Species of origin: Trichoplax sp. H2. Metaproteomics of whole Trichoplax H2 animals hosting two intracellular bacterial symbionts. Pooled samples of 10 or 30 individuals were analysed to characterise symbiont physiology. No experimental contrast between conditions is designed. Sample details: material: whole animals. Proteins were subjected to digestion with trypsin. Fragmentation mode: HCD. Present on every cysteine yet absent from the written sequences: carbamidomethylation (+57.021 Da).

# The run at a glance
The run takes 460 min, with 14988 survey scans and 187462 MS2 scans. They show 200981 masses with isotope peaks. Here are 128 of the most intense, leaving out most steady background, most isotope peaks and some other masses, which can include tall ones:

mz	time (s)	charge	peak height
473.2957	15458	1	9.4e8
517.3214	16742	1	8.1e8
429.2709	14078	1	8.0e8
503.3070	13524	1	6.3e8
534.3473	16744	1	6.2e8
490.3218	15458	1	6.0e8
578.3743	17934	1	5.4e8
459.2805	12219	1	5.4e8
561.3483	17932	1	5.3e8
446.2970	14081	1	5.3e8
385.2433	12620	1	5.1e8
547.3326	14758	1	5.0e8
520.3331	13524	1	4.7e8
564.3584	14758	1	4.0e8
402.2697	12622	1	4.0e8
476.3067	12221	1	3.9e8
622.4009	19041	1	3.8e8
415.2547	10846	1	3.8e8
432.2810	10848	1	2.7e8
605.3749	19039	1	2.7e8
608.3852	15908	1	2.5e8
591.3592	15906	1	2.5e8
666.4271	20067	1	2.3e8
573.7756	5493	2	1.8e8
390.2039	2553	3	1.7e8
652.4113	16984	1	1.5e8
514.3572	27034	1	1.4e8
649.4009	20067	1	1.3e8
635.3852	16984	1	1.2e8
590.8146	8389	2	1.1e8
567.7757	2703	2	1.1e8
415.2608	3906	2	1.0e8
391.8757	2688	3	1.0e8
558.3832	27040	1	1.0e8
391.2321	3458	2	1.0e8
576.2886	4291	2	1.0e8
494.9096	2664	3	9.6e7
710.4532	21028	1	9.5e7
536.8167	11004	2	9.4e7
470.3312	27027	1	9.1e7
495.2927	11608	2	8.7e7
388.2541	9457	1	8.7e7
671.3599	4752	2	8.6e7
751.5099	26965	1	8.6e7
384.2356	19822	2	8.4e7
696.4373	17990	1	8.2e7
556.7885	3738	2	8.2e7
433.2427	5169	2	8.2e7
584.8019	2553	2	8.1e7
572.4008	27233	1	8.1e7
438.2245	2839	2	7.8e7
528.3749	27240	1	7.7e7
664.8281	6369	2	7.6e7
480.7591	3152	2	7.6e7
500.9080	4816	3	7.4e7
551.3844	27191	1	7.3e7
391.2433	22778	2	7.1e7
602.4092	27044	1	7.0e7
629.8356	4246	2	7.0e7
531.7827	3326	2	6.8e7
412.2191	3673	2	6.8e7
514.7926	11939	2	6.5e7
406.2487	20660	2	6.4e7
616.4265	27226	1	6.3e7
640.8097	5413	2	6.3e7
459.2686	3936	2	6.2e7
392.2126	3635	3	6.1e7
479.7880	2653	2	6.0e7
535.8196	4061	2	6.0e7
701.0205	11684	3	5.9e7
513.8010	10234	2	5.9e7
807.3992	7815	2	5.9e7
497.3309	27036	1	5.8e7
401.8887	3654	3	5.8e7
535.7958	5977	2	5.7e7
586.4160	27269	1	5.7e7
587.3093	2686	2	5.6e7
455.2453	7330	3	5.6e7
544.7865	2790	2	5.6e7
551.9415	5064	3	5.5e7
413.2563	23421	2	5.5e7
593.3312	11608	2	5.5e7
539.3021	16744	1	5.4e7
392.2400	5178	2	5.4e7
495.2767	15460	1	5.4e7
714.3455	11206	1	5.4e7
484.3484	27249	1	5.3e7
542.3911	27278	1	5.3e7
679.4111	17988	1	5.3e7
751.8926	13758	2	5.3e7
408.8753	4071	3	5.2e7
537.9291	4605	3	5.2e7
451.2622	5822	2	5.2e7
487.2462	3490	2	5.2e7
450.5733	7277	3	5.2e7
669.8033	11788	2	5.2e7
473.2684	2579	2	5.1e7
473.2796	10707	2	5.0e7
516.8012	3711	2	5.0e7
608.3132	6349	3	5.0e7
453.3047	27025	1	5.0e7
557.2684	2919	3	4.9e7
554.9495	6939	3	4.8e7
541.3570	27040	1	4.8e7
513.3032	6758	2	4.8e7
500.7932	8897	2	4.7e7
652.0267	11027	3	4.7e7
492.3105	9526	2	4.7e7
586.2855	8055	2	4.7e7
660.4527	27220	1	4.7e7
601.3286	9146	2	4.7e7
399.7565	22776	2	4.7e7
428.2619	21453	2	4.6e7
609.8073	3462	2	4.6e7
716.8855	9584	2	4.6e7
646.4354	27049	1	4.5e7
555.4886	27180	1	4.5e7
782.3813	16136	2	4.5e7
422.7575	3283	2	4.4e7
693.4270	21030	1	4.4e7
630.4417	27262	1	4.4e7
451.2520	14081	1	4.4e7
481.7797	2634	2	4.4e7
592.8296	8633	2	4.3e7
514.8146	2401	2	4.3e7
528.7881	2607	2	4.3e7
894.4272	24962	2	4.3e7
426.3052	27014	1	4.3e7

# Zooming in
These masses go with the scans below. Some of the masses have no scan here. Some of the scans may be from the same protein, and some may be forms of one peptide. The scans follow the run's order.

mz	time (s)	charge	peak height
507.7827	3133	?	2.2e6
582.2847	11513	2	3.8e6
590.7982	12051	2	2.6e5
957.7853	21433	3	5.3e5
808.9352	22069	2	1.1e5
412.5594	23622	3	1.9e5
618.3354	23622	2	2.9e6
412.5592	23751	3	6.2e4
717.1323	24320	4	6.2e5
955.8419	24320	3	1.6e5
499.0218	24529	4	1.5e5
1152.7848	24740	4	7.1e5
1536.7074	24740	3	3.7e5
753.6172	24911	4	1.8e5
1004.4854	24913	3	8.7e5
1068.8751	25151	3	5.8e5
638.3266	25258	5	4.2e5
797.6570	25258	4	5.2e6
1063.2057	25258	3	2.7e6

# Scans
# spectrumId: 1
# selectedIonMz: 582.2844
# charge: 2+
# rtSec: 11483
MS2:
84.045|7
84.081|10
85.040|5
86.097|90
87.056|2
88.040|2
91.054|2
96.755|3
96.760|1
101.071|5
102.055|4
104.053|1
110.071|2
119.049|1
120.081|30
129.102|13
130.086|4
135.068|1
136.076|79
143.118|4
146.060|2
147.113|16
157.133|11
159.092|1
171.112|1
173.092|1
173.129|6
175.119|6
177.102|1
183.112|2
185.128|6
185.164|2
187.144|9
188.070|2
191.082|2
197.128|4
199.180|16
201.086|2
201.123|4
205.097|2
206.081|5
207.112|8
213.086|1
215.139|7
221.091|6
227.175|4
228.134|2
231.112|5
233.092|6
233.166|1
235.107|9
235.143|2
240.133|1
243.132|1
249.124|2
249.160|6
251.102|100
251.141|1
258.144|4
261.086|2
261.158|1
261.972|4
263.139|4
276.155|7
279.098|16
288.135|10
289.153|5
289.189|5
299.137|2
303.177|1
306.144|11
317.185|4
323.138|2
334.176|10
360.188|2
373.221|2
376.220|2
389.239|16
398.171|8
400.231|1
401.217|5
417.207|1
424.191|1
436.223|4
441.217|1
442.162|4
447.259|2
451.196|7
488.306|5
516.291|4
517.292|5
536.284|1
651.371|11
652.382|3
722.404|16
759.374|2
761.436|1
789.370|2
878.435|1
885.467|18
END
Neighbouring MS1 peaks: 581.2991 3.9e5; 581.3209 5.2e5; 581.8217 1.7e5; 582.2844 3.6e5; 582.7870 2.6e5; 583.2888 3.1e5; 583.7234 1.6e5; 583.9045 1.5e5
Call: DYYAYVLEK
Probability correct: 0.99
Ions assigned: Imm-E-H2O 84.045, Imm-K-NH3 84.081, Imm-L/I 86.097, a(1) 88.040, Imm-E 102.055, y(1)-H2O 129.102, y(1)-NH3 130.086, Imm-Y 136.076, y(1) 147.113, internal YA-CO 207.112, internal LE-CO 215.139, internal YA 235.107, internal YV-CO 235.143, internal LE 243.132, a(2) 251.102, y(2)-H2O 258.144, b(2)-H2O 261.086, internal YV 263.139, y(2) 276.155, b(2) 279.098, y(5)-H2O^2 317.185, internal AYV 334.176, internal YVL 376.220, y(3) 389.239, internal YYA 398.171, b(3) 442.162, internal AYVL 447.259, y(4) 488.306, y(5) 651.371, y(6) 722.404, y(7) 885.467

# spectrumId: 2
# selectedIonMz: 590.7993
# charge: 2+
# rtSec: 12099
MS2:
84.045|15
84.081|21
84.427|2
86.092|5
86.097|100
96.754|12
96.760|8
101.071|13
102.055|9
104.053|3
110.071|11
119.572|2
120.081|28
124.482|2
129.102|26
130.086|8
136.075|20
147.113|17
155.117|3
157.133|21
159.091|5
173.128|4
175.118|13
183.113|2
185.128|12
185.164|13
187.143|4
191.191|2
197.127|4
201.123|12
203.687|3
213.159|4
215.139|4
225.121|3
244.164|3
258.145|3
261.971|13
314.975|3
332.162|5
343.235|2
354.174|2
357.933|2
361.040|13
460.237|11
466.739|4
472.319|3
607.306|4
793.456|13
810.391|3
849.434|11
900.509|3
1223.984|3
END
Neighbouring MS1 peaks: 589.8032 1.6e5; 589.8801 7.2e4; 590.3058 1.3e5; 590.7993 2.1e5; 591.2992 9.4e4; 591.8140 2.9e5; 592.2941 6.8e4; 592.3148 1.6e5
Call: ALM(ox)LEFPTDK
Probability correct: 0.99
Ions assigned: Imm-E-H2O 84.045, Imm-K-NH3 84.081, Imm-L/I 86.097, Imm-E 102.055, Imm-M 104.053, Imm-F 120.081, y(1)-H2O 129.102, y(1)-NH3 130.086, y(1) 147.113, a(2) 157.133, b(2) 185.128, b(3) 332.162, y(4) 460.237, y(5) 607.306, y(7) 849.434

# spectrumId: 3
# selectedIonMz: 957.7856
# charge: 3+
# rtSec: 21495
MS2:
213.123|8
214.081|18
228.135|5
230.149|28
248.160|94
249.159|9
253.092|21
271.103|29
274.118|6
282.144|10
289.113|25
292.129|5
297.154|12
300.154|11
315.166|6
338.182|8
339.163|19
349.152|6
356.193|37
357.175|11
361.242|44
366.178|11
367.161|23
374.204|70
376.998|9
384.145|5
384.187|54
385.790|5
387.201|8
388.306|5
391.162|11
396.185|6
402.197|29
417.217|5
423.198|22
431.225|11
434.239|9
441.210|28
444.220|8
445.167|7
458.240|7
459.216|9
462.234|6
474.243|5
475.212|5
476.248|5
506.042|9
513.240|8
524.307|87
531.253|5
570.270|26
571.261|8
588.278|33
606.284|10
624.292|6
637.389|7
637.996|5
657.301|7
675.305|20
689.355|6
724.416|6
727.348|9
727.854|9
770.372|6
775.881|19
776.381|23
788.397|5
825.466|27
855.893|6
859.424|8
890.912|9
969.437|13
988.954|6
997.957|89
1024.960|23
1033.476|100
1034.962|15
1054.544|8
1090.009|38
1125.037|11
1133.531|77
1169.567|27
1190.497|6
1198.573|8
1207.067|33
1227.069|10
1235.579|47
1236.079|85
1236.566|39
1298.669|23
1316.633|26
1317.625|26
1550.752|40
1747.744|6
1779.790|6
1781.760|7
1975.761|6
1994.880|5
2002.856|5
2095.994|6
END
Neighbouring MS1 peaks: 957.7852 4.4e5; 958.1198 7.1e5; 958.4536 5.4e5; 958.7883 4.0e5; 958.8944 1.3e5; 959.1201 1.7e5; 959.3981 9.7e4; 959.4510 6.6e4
Call: GSSGLGFSIAGGTDNPHFDNDTSIYITK
Probability correct: 0.99
Ions assigned: b(3)-H2O 214.081, internal GLG 228.135, y(2)-H2O 230.149, y(2) 248.160, b(4)-H2O 271.103, internal GFS-H2O 274.118, b(4) 289.113, internal GFS 292.129, internal SGLG 315.166, y(3) 361.242, a(5) 374.204, b(5)-H2O 384.187, b(5) 402.197, a(6) 431.225, b(6)-H2O 441.210, b(6) 459.216, y(8)-NH3^2 462.234, y(4) 524.307, b(7)-H2O 588.278, b(7) 606.284, y(5) 637.389, b(8)-H2O 675.305, y(6) 724.416, y(12)^2 727.348, y(12)^2 13C 727.854, y(13)^2 775.881, y(13)^2 13C 776.381, b(9)-H2O 788.397, y(7) 825.466, b(10)-H2O 859.424, y(17)^2 969.437, y(18)-H2O^2 988.954, y(18)^2 997.957, y(19)-NH3^2 1024.960, y(19)^2 1033.476, y(9) 1054.544, y(20)^2 1090.009, y(21)^2 1133.531, y(10) 1169.567, y(22)^2 1207.067, y(23)-NH3^2 1227.069, y(23)^2 1235.579, y(23)^2 13C 1236.079, y(11) 1316.633, y(11) 13C 1317.625, y(13) 1550.752, y(15) 1779.790, y(18) 1994.880

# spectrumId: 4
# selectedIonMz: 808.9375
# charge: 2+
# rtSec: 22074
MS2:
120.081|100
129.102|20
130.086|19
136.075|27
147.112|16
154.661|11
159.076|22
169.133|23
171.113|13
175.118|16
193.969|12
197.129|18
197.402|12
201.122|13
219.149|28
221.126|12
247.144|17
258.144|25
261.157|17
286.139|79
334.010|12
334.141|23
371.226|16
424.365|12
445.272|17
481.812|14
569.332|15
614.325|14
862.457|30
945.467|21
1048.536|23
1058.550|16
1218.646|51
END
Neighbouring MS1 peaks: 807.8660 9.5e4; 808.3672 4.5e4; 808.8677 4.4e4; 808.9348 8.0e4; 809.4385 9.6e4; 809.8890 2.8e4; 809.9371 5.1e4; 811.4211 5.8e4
Call: unknown

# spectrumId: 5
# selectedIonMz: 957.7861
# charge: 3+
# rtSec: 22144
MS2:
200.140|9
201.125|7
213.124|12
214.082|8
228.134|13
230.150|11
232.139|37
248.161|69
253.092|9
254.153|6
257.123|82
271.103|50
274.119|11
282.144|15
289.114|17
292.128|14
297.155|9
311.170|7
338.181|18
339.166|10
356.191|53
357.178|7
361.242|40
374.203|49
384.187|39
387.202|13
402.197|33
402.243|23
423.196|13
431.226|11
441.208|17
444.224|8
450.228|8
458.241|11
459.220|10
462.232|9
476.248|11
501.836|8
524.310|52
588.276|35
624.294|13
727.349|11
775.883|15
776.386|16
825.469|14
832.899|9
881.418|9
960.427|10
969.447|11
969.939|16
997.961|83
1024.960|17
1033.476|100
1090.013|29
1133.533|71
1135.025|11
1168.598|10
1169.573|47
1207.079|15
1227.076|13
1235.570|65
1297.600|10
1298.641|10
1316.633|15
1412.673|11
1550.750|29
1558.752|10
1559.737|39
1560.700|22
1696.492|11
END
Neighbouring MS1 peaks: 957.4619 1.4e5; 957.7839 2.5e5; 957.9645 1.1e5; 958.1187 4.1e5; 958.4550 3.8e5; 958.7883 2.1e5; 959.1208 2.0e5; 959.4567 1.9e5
Same precursor as scan 3, but 11 min later. The peaks in common include scan 3's y(13)^2, y(17)^2, y(18)^2, y(19)^2, y(20)^2, y(21)^2, y(22)^2 and y(23)^2.
Call: GSSGLGFSIAGGTDNPHFDNDTSIYITK
Probability correct: 0.99
Ions assigned: internal SI 201.125, b(3)-H2O 214.082, internal GLG 228.134, y(2)-H2O 230.150, y(2) 248.161, b(4)-H2O 271.103, internal GFS-H2O 274.119, b(4) 289.114, internal GFS 292.128, y(3) 361.242, a(5) 374.203, b(5)-H2O 384.187, b(5) 402.197, a(6) 431.226, b(6)-H2O 441.208, b(6) 459.220, y(8)-NH3^2 462.232, y(4) 524.310, b(7)-H2O 588.276, y(12)^2 727.349, y(13)^2 775.883, y(13)^2 13C 776.386, y(7) 825.469, y(14)^2 832.899, y(15)-H2O^2 881.418, y(17)-H2O^2 960.427, y(17)^2 969.447, y(18)^2 997.961, y(19)-NH3^2 1024.960, y(19)^2 1033.476, y(20)^2 1090.013, y(21)^2 1133.533, y(10) 1169.573, y(22)^2 1207.079, y(23)-NH3^2 1227.076, y(23)^2 1235.570, y(11)-H2O 1298.641, y(11) 1316.633, y(13) 1550.750

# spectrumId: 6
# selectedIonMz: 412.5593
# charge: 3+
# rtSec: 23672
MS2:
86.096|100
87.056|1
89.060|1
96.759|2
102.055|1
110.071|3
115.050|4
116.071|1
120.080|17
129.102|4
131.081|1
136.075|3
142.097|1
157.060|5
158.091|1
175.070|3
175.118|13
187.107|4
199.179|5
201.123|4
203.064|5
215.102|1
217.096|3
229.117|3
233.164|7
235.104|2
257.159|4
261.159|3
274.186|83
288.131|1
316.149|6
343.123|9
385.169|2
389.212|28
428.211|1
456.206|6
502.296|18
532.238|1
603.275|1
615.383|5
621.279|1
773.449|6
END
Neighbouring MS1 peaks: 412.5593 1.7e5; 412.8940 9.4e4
Call: SDLFSALIDVR
Probability correct: 0.99
Ions assigned: Imm-L/I 86.096, Imm-F 120.080, y(1)-NH3 158.091, a(2) 175.070, y(1) 175.118, internal DV-CO 187.107, internal DL-CO 201.123, b(2) 203.064, internal DV 215.102, internal FS-H2O 217.096, internal DL 229.117, internal LF-CO 233.164, internal FS 235.104, y(2)-NH3 257.159, internal LF 261.159, y(2) 274.186, b(3) 316.149, y(3) 389.212, y(4) 502.296, b(5)-H2O 532.238, b(6)-H2O 603.275, y(5) 615.383, b(6) 621.279, y(7) 773.449

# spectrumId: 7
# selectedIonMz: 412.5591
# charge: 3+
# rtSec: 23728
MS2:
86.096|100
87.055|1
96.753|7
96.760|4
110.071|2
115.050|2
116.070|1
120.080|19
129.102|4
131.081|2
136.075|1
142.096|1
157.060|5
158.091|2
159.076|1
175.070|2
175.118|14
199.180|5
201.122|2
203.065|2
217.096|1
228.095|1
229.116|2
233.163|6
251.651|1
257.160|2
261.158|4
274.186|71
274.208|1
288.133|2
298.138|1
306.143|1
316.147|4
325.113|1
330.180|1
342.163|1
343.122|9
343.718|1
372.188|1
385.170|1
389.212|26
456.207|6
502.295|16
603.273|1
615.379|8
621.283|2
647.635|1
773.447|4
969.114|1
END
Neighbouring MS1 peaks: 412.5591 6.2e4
The same precursor as scan 6. Shared peaks include scan 6's b(3), b(6), y(1), y(2), y(3), y(4), y(5) and y(7).
Call: SDLFSALIDVR
Probability correct: 0.99
Ions assigned: Imm-L/I 86.096, Imm-F 120.080, internal SA-CO 131.081, y(1)-NH3 158.091, internal SA 159.076, a(2) 175.070, y(1) 175.118, internal DL-CO 201.122, b(2) 203.065, internal DL 229.116, internal LF-CO 233.163, y(4)^2 251.651, y(2)-NH3 257.160, internal LF 261.158, y(2) 274.186, internal FSA-H2O 288.133, b(3)-H2O 298.138, internal FSA 306.143, b(3) 316.147, y(3)-NH3 372.188, y(3) 389.212, y(4) 502.295, b(6)-H2O 603.273, y(5) 615.379, b(6) 621.283, y(7) 773.447

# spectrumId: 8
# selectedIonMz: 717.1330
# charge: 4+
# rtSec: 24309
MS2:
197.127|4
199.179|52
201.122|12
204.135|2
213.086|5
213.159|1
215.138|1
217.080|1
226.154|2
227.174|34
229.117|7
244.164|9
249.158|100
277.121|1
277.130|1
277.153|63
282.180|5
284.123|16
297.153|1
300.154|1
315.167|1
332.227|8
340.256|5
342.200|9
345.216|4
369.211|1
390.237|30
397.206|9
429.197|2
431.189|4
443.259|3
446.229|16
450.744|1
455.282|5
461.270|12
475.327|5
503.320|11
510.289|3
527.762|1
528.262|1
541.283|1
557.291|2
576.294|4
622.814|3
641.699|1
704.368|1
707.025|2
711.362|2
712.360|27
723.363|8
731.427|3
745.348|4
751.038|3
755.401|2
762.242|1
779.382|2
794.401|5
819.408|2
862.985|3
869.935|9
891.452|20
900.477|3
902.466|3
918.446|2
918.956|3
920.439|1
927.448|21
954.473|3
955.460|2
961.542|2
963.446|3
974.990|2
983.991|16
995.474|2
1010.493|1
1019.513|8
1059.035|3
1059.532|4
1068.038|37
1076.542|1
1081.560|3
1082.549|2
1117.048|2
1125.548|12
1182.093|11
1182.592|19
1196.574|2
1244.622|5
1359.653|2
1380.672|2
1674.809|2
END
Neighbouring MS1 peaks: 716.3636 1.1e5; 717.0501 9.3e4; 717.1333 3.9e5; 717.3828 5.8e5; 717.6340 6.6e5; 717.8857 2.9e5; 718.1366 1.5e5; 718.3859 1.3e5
Call: YIIILDPAIDTTRPAGTYPAFDEGKK
Probability correct: 0.99
Ions assigned: internal II-CO 199.179, internal LD-CO 201.122, internal DP 213.086, internal DT 217.080, internal II 227.174, internal LD 229.117, a(2) 249.158, b(2) 277.153, internal PAI 282.180, internal DPA 284.123, internal EGK-H2O 297.153, internal AID 300.154, internal EGK 315.167, y(3) 332.227, internal III 340.256, internal ILD 342.200, b(3) 390.237, internal LDPA 397.206, internal PAFD 431.189, y(4)-H2O 443.259, y(8)^2 446.229, internal IILD 455.282, y(4) 461.270, a(4) 475.327, b(4) 503.320, y(9)^2 527.762, y(9)^2 13C 528.262, y(5) 576.294, y(20)^3 712.360, y(6) 723.363, b(6) 731.427, y(7) 794.401, y(15)^2 819.408, y(16)^2 869.935, y(8) 891.452, y(17)-H2O^2 918.446, y(17)-H2O^2 13C 918.956, y(17)^2 927.448, y(18)-H2O^2 974.990, y(18)^2 983.991, y(19)^2 1019.513, y(20)-H2O^2 1059.035, y(20)-NH3^2 1059.532, y(20)^2 1068.038, y(21)^2 1125.548, y(22)^2 1182.093, y(22)^2 13C 1182.592, y(13) 1380.672

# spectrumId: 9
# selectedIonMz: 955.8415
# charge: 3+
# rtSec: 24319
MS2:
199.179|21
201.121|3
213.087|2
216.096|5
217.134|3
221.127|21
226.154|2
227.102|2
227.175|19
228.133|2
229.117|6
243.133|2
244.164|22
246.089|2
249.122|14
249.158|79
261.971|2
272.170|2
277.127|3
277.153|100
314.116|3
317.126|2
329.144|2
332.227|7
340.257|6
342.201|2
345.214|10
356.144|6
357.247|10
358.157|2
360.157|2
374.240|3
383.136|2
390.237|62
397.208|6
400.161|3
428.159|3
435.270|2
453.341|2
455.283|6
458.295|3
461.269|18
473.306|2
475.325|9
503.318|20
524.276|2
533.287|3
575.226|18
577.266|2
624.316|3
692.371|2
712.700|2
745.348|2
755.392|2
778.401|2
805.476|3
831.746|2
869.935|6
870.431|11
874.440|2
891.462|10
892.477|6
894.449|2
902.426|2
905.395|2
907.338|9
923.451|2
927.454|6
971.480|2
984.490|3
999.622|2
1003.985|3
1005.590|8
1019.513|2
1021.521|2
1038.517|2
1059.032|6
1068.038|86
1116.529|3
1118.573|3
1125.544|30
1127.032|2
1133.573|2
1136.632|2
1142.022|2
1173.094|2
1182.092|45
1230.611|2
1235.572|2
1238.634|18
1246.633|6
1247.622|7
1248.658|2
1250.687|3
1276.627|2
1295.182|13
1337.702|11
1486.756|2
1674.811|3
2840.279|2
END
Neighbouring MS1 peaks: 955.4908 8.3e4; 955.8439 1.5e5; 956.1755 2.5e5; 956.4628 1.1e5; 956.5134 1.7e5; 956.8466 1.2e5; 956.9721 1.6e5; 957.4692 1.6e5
The same neutral mass as scan 8, in a different charge state and at about the same time. Recurring here: that scan's y(4), y(8), y(16)^2, y(17)^2, y(19)^2, y(20)^2, y(21)^2 and y(22)^2.
Call: YIIILDPAIDTTRPAGTYPAFDEGKK
Probability correct: 0.90
Ions assigned: internal II-CO 199.179, internal LD-CO 201.121, internal DP 213.087, internal II 227.175, internal LD 229.117, a(2) 249.158, b(2) 277.153, y(3) 332.227, internal III 340.257, internal ILD 342.201, b(3) 390.237, internal LDPA 397.208, internal IIIL 453.341, internal IILD 455.283, y(4) 461.269, a(4) 475.325, b(4) 503.318, y(16)^2 869.935, y(16)^2 13C 870.431, y(8) 891.462, y(17)^2 927.454, y(19)^2 1019.513, y(20)-H2O^2 1059.032, y(20)^2 1068.038, y(21)^2 1125.544, y(22)-H2O^2 1173.094, y(22)^2 1182.092, y(23)^2 1238.634, y(24)^2 1295.182

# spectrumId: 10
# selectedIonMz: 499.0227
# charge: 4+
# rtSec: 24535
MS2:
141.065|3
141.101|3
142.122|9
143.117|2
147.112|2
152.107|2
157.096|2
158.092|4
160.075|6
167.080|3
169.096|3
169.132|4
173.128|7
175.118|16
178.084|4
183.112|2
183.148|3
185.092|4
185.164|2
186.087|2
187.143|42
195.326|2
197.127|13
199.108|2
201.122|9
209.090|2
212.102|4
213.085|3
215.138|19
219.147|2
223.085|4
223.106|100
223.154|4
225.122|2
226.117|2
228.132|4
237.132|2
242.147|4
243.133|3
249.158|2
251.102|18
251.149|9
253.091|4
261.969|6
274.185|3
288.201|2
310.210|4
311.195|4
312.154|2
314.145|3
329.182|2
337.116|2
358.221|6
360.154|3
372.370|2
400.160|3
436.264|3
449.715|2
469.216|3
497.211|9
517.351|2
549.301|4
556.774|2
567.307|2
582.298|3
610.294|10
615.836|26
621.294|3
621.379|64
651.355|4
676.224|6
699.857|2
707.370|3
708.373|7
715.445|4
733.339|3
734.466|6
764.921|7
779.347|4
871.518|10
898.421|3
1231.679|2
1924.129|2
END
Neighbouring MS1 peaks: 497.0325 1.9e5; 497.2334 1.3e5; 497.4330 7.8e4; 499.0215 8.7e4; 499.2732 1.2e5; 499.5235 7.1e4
Call: SYLTLNAPFDHIPLHVR
Probability correct: 0.99
Ions assigned: internal AP-CO 141.101, y(1)-NH3 158.092, internal AP 169.096, y(1) 175.118, internal NA 186.087, internal LT-CO 187.143, internal LT-H2O 197.127, internal LT 215.138, a(2) 223.106, internal HI-CO 223.154, internal LN 228.132, internal HV 237.132, b(2) 251.102, internal HI 251.149, internal DH 253.091, y(2) 274.185, y(5)^2 311.195, internal TLN 329.182, internal PFD 360.154, internal FDH 400.160, y(7)^2 436.264, internal PFDH 497.211, y(9)^2 567.307, internal PFDHI 610.294, y(10)^2 615.836, b(11)-H2O^2 621.294, y(5) 621.379, y(11)^2 651.355, y(12)-NH3^2 699.857, y(12)^2 708.373, y(6) 734.466, y(13)^2 764.921, y(7) 871.518

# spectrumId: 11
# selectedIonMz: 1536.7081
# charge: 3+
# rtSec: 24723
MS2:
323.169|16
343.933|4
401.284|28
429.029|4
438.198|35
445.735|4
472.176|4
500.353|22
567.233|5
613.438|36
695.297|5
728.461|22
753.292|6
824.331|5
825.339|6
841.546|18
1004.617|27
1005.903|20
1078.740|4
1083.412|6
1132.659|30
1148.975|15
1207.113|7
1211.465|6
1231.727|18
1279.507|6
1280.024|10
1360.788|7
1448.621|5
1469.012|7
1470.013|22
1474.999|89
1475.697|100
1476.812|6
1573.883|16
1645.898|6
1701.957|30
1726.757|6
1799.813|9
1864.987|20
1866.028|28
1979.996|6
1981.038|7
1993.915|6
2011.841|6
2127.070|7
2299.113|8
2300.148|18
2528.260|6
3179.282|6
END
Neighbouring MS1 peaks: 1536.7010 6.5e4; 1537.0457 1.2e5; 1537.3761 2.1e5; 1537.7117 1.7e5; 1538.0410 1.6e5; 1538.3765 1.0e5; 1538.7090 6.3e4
Call: GEPPQDEQEEEEKEANNQDIGDFDYGAVNEVQYLDIVLLR
Probability correct: 0.90
Ions assigned: internal PPQ 323.169, y(3) 401.284, internal PPQD 438.198, internal NNQD 472.176, y(4) 500.353, internal PPQDE 567.233, y(5) 613.438, internal PPQDEQ 695.297, y(6) 728.461, b(7) 753.292, y(7) 841.546, y(8) 1004.617, y(9) 1132.659, y(10) 1231.727, y(11) 1360.788, y(13) 1573.883, y(15) 1701.957, y(16) 1864.987, y(17) 1979.996, y(18) 2127.070, y(20) 2299.113

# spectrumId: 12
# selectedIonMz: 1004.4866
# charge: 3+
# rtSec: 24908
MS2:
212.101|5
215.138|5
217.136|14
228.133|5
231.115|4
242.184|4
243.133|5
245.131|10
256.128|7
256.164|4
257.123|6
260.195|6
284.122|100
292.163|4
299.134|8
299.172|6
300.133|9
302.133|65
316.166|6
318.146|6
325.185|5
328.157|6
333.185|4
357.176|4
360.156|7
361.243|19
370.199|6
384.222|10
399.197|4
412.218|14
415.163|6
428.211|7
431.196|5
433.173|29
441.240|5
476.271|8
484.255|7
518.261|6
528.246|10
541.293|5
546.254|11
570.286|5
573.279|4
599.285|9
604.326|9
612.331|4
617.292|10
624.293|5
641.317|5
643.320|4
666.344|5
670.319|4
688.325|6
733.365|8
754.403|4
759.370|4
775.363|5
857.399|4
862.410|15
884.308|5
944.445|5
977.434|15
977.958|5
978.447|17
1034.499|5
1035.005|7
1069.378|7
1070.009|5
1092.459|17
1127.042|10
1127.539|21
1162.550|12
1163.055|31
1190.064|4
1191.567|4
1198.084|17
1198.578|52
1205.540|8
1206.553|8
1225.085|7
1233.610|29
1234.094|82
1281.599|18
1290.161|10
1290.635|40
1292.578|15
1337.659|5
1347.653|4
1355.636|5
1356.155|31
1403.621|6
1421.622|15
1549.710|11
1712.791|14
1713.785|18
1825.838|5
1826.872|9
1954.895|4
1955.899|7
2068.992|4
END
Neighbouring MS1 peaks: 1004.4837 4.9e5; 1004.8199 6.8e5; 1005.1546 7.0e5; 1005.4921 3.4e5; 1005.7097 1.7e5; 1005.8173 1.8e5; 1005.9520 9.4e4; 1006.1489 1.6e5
Call: DSVMLAAANALEIYKESLDDEEQDTIK
Probability correct: 0.99
Ions assigned: internal TI 215.138, internal ML-CO 217.136, internal VM 231.115, y(2)-H2O 242.184, internal LE 243.133, internal ML 245.131, internal LAA 256.164, internal AAN 257.123, y(2) 260.195, b(3)-H2O 284.122, internal YK 292.163, internal NAL 299.172, internal SVM-H2O 300.133, b(3) 302.133, internal MLA 316.166, internal SVM 318.146, internal AAAN 328.157, y(3) 361.243, b(4)-H2O 415.163, internal NALE 428.211, b(4) 433.173, y(4) 476.271, a(5) 518.261, b(5)-H2O 528.246, b(5) 546.254, b(6)-H2O 599.285, y(5) 604.326, b(6) 617.292, b(7)-H2O 670.319, b(7) 688.325, y(6) 733.365, b(8) 759.370, y(13)^2 775.363, y(7) 862.410, b(10) 944.445, y(8) 977.434, y(16)^2 977.958, y(17)^2 1034.499, y(17)^2 13C 1035.005, y(18)^2 1070.009, y(9) 1092.459, y(19)^2 1127.042, y(19)^2 13C 1127.539, y(20)^2 1162.550, y(20)^2 13C 1163.055, y(21)^2 1198.084, y(10) 1205.540, y(10) 13C 1206.553, y(22)-NH3^2 1225.085, y(22)^2 1233.610, y(23)-NH3^2 1281.599, y(11) 1292.578, y(24)^2 1355.636, y(12)-H2O 1403.621, y(12) 1421.622, y(13) 1549.710, y(14) 1712.791, y(14) 13C 1713.785, y(15) 1825.838, y(16) 1954.895, y(16) 13C 1955.899

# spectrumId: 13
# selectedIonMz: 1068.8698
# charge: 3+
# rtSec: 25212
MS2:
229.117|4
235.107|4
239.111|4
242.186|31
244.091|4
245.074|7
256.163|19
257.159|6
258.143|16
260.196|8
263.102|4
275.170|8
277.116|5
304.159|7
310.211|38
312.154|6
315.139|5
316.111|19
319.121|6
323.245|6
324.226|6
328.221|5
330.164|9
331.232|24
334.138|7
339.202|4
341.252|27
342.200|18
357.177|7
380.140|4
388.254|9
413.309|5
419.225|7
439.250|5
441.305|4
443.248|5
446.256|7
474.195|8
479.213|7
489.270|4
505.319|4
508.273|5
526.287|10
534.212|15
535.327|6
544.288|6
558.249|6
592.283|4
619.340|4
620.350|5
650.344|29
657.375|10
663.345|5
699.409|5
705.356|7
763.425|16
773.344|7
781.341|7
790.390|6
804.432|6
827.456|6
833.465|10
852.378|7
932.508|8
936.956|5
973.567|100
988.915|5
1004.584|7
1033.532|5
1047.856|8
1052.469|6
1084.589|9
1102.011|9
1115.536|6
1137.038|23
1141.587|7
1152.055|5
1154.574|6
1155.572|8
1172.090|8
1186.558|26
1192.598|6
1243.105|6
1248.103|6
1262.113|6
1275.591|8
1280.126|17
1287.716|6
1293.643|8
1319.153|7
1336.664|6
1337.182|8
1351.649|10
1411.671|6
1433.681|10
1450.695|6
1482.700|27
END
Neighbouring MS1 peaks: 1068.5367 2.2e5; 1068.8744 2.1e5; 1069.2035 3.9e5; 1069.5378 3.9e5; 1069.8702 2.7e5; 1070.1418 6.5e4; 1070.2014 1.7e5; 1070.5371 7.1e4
Call: LKVYDTIVAVDDQ(deam)LM(ox)EDVAHQVCVDALK
Probability correct: 0.45
Alternative assignments: LKVYDTIVAVDDQLM(ox)EDVAHQ(deam)VCVDALK, 0.30; LKVYDTIVAVDDQLM(ox)EDVAHQVCVDALK with an M+1 precursor, 0.05; anything else, 0.20
Ions assigned (top candidate): b(2) 242.186, y(2) 260.196, internal DTI-H2O 312.154, b(3)-H2O 323.245, b(3)-NH3 324.226, internal DTI 330.164, y(3) 331.232, b(3) 341.252, y(4) 446.256, internal VYDT 479.213, b(5) 619.340, y(6) 705.356, y(7) 804.432, b(7) 833.465, y(16)^2 936.956, b(20)^2 1137.038, y(21)^2 1186.558, y(22)^2 1243.105, y(23)^2 1293.643, y(12)-H2O 1336.664

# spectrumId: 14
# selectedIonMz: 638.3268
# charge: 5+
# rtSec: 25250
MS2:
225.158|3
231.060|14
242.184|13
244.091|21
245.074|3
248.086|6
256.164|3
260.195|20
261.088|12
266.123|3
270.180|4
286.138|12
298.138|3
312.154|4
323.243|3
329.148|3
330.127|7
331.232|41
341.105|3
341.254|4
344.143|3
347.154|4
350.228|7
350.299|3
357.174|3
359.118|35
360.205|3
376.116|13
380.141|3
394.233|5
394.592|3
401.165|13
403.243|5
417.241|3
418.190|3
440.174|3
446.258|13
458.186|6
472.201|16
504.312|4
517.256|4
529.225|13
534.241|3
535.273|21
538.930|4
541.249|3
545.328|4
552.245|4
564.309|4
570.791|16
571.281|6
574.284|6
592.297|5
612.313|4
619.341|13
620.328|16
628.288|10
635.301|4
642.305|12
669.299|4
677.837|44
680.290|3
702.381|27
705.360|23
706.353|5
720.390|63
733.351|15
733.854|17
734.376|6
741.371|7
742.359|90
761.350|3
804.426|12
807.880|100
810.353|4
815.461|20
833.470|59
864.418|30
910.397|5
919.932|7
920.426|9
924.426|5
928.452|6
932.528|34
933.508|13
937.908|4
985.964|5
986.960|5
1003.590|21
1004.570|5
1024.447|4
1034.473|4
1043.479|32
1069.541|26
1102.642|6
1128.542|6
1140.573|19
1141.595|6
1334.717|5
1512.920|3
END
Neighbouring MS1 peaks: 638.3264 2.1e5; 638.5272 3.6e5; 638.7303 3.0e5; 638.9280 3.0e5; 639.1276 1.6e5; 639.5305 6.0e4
Call: LKVYDTIVAVDDQLMEDVAHQVCVDALK
Probability correct: 0.99
Ions assigned: b(2)-NH3 225.158, internal DD 231.060, b(2) 242.184, internal DQ 244.091, internal ED 245.074, y(2) 260.195, internal ME 261.088, internal HQ 266.123, internal VAV 270.180, internal AVD 286.138, b(3)-H2O 323.243, internal VDD 330.127, y(3) 331.232, b(3) 341.254, internal EDV 344.143, internal DQL 357.174, internal DDQ 359.118, internal MED 376.116, internal YDT 380.141, internal AVDD 401.165, b(7)^2 417.241, y(4) 446.258, internal VDDQ 458.186, internal DDQL 472.201, b(4) 504.312, y(9)^2 535.273, y(14)^3 538.930, y(5) 545.328, y(10)^2 570.791, b(5) 619.341, y(11)^2 620.328, y(12)^2 677.837, b(6)-H2O 702.381, y(6) 705.360, b(6) 720.390, y(13)-H2O^2 733.351, y(13)-NH3^2 733.854, y(13)^2 742.359, y(7) 804.426, y(14)^2 807.880, b(7)-H2O 815.461, b(7) 833.470, y(15)^2 864.418, y(16)-NH3^2 919.932, y(16)-NH3^2 13C 920.426, y(16)^2 928.452, b(8) 932.528, y(17)^2 985.964, b(9) 1003.590, y(18)-H2O^2 1034.473, y(18)^2 1043.479, y(9) 1069.541, b(10) 1102.642, y(20)^2 1128.542, y(10) 1140.573

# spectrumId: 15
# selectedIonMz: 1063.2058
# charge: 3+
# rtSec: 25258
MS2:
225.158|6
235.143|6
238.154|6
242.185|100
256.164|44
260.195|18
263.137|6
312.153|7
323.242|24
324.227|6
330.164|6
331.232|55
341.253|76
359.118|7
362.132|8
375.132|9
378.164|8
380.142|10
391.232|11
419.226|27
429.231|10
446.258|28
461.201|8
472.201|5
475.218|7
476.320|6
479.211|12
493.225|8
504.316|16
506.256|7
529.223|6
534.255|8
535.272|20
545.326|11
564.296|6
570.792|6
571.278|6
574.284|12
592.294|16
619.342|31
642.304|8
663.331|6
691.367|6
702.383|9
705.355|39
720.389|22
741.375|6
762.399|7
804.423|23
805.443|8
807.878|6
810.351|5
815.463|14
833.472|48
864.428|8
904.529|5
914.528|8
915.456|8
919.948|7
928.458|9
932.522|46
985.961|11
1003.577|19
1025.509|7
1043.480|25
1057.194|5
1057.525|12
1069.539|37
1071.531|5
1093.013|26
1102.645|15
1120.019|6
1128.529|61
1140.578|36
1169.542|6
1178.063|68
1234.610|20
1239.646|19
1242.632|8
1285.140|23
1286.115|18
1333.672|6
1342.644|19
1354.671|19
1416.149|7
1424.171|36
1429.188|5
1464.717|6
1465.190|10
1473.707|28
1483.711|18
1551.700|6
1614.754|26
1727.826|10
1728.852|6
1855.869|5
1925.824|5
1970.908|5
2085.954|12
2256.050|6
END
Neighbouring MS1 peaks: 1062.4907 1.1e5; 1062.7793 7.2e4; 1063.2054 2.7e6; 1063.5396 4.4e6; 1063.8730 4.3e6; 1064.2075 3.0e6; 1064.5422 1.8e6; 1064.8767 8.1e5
The same neutral mass as scan 14, in a different charge state and at about the same time. Shared peaks include that scan's y(10), y(10)^2, y(14)^2, y(15)^2, y(16)^2, y(17)^2, y(18)^2 and y(20)^2.
Call: LKVYDTIVAVDDQLMEDVAHQVCVDALK
Probability correct: 0.99
Ions assigned: b(2)-NH3 225.158, internal VY-CO 235.143, b(2) 242.185, y(2) 260.195, internal VY 263.137, internal DTI-H2O 312.153, b(3)-H2O 323.242, b(3)-NH3 324.227, internal DTI 330.164, y(3) 331.232, b(3) 341.253, internal DDQ 359.118, internal YDT-H2O 362.132, internal CVD 375.132, internal VYD 378.164, internal YDT 380.142, internal KVY 391.232, y(4)-NH3 429.231, y(4) 446.258, internal DDQL 472.201, a(4) 476.320, internal VYDT 479.211, internal YDTI 493.225, b(4) 504.316, internal KVYD 506.256, y(9)^2 535.272, y(5) 545.326, y(10)^2 570.792, b(5) 619.342, b(6)-H2O 702.383, y(6) 705.355, b(6) 720.389, y(7) 804.423, y(14)^2 807.878, b(7)-H2O 815.463, b(7) 833.472, y(15)^2 864.428, b(8)-H2O 914.528, y(8)-NH3 915.456, y(16)^2 928.458, y(17)^2 985.961, b(9) 1003.577, y(27)^3 1025.509, y(18)^2 1043.480, parent-H2O^3 1057.194, parent-NH3^3 1057.525, y(9) 1069.539, y(19)^2 1093.013, b(10) 1102.645, y(20)-NH3^2 1120.019, y(20)^2 1128.529, y(10) 1140.578, y(21)-NH3^2 1169.542, y(21)^2 1178.063, y(22)^2 1234.610, y(11) 1239.646, y(23)^2 1285.140, y(24)^2 1342.644, y(12) 1354.671, y(25)^2 1424.171, b(25)^2 1429.188, y(26)-NH3^2 1465.190, y(26)^2 1473.707, y(13) 1483.711, y(14) 1614.754, y(15) 1727.826, y(17) 1970.908, y(18) 2085.954, y(20) 2256.050

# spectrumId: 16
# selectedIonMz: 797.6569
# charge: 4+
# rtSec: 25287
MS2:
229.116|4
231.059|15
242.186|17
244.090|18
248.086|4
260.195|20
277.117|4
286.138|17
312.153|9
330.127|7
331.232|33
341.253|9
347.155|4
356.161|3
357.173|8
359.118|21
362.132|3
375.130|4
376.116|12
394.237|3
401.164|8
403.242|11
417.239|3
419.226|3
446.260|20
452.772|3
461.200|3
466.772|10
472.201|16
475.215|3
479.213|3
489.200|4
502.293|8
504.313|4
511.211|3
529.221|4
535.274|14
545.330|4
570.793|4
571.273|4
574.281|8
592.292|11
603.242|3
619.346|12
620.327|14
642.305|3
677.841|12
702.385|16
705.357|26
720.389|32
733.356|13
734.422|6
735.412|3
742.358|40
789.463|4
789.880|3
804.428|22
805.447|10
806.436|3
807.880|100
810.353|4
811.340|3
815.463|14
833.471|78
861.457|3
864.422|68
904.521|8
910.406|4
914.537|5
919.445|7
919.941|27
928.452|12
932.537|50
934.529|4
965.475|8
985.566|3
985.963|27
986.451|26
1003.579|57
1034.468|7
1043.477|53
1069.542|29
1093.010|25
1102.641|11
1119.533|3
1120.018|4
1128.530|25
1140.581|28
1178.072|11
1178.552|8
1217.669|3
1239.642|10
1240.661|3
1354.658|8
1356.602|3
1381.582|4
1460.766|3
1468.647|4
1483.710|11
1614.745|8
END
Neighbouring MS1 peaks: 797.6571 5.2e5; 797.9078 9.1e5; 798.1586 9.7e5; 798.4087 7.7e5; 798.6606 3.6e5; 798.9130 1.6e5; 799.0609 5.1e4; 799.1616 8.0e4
Same neutral mass as scan 14, at another charge. Shared peaks include that scan's y(12)^2, y(13)^2, y(14)^2, y(15)^2, y(16)^2, y(17)^2, y(18)^2 and y(20)^2.
Call: LKVYDTIVAVDDQLMEDVAHQVCVDALK
Probability correct: 0.99
Ions assigned: internal DD 231.059, b(2) 242.186, internal DQ 244.090, y(2) 260.195, internal AVD 286.138, internal VDD 330.127, y(3) 331.232, b(3) 341.253, internal DQL 357.173, internal DDQ 359.118, internal CVD 375.130, internal MED 376.116, internal AVDD 401.164, b(7)^2 417.239, y(4) 446.260, b(8)^2 466.772, internal DDQL 472.201, internal VYDT 479.213, internal LMED 489.200, b(9)^2 502.293, b(4) 504.313, y(9)^2 535.274, y(5) 545.330, y(10)^2 570.793, b(5) 619.346, y(11)^2 620.327, y(12)^2 677.841, b(6)-H2O 702.385, y(6) 705.357, b(6) 720.389, y(13)-H2O^2 733.356, y(13)^2 742.358, y(7) 804.428, y(14)^2 807.880, b(7)-H2O 815.463, b(7) 833.471, y(15)^2 864.422, b(8)-H2O 914.537, y(16)-H2O^2 919.445, y(16)-NH3^2 919.941, y(16)^2 928.452, b(8) 932.537, b(9)-H2O 985.566, y(17)^2 985.963, b(9) 1003.579, y(18)-H2O^2 1034.468, y(18)^2 1043.477, y(9) 1069.542, y(19)^2 1093.010, b(10) 1102.641, y(20)-H2O^2 1119.533, y(20)-NH3^2 1120.018, y(20)^2 1128.530, y(10) 1140.581, y(21)^2 1178.072, b(11) 1217.669, y(11) 1239.642, y(12) 1354.658, b(13) 1460.766, y(13) 1483.710, y(14) 1614.745

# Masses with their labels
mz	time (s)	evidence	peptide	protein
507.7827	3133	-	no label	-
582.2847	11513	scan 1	DYYAYVLEK	Disks large-like protein 1 (A0ACD6BAH5)
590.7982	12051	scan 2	ALM(ox)LEFPTDK	P-type domain-containing protein (B3RWC2)
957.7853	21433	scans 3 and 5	GSSGLGFSIAGGTDNPHFDNDTSIYITK	Disks large-like protein 1 (A0ACD6BAH5)
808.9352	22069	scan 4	no label	-
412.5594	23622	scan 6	SDLFSALIDVR	Disks large-like protein 1 (A0ACD6BAH5)
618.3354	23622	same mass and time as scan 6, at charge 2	SDLFSALIDVR	Disks large-like protein 1 (A0ACD6BAH5)
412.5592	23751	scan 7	SDLFSALIDVR	Disks large-like protein 1 (A0ACD6BAH5)
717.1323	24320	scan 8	YIIILDPAIDTTRPAGTYPAFDEGKK	P-type domain-containing protein (B3RWC2)
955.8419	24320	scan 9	YIIILDPAIDTTRPAGTYPAFDEGKK	P-type domain-containing protein (B3RWC2)
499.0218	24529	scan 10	SYLTLNAPFDHIPLHVR	P-type domain-containing protein (B3RWC2)
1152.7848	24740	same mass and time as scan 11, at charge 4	GEPPQDEQEEEEKEANNQDIGDFDYGAVNEVQYLDIVLLR	Disks large-like protein 1 (A0ACD6BAH5)
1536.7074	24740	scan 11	GEPPQDEQEEEEKEANNQDIGDFDYGAVNEVQYLDIVLLR	Disks large-like protein 1 (A0ACD6BAH5)
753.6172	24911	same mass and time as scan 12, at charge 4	DSVMLAAANALEIYKESLDDEEQDTIK	Disks large-like protein 1 (A0ACD6BAH5)
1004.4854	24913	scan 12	DSVMLAAANALEIYKESLDDEEQDTIK	Disks large-like protein 1 (A0ACD6BAH5)
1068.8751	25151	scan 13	LKVYDTIVAVDDQ(deam)LM(ox)EDVAHQVCVDALK (modification uncertain)	Disks large-like protein 1 (A0ACD6BAH5)
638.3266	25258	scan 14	LKVYDTIVAVDDQLMEDVAHQVCVDALK	Disks large-like protein 1 (A0ACD6BAH5)
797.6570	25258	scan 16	LKVYDTIVAVDDQLMEDVAHQVCVDALK	Disks large-like protein 1 (A0ACD6BAH5)
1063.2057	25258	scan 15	LKVYDTIVAVDDQLMEDVAHQVCVDALK	Disks large-like protein 1 (A0ACD6BAH5)

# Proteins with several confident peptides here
- Scans 1, 3, 5, 6, 7, 11, 12, 13, 14, 15 and 16: 6 peptides of Disks large-like protein 1 (TrispH2_000924, A0ACD6BAH5, Trichoplax sp.). These scans cover residues 66-92, 104-191 and 204-231 of its 853 residues.
- Scans 2, 8, 9 and 10: 3 peptides of P-type domain-containing protein (TRIADDRAFT_37758, B3RWC2, Trichoplax adhaerens). These scans cover residues 1293-1318, 1583-1592 and 1643-1659 of its 1779 residues.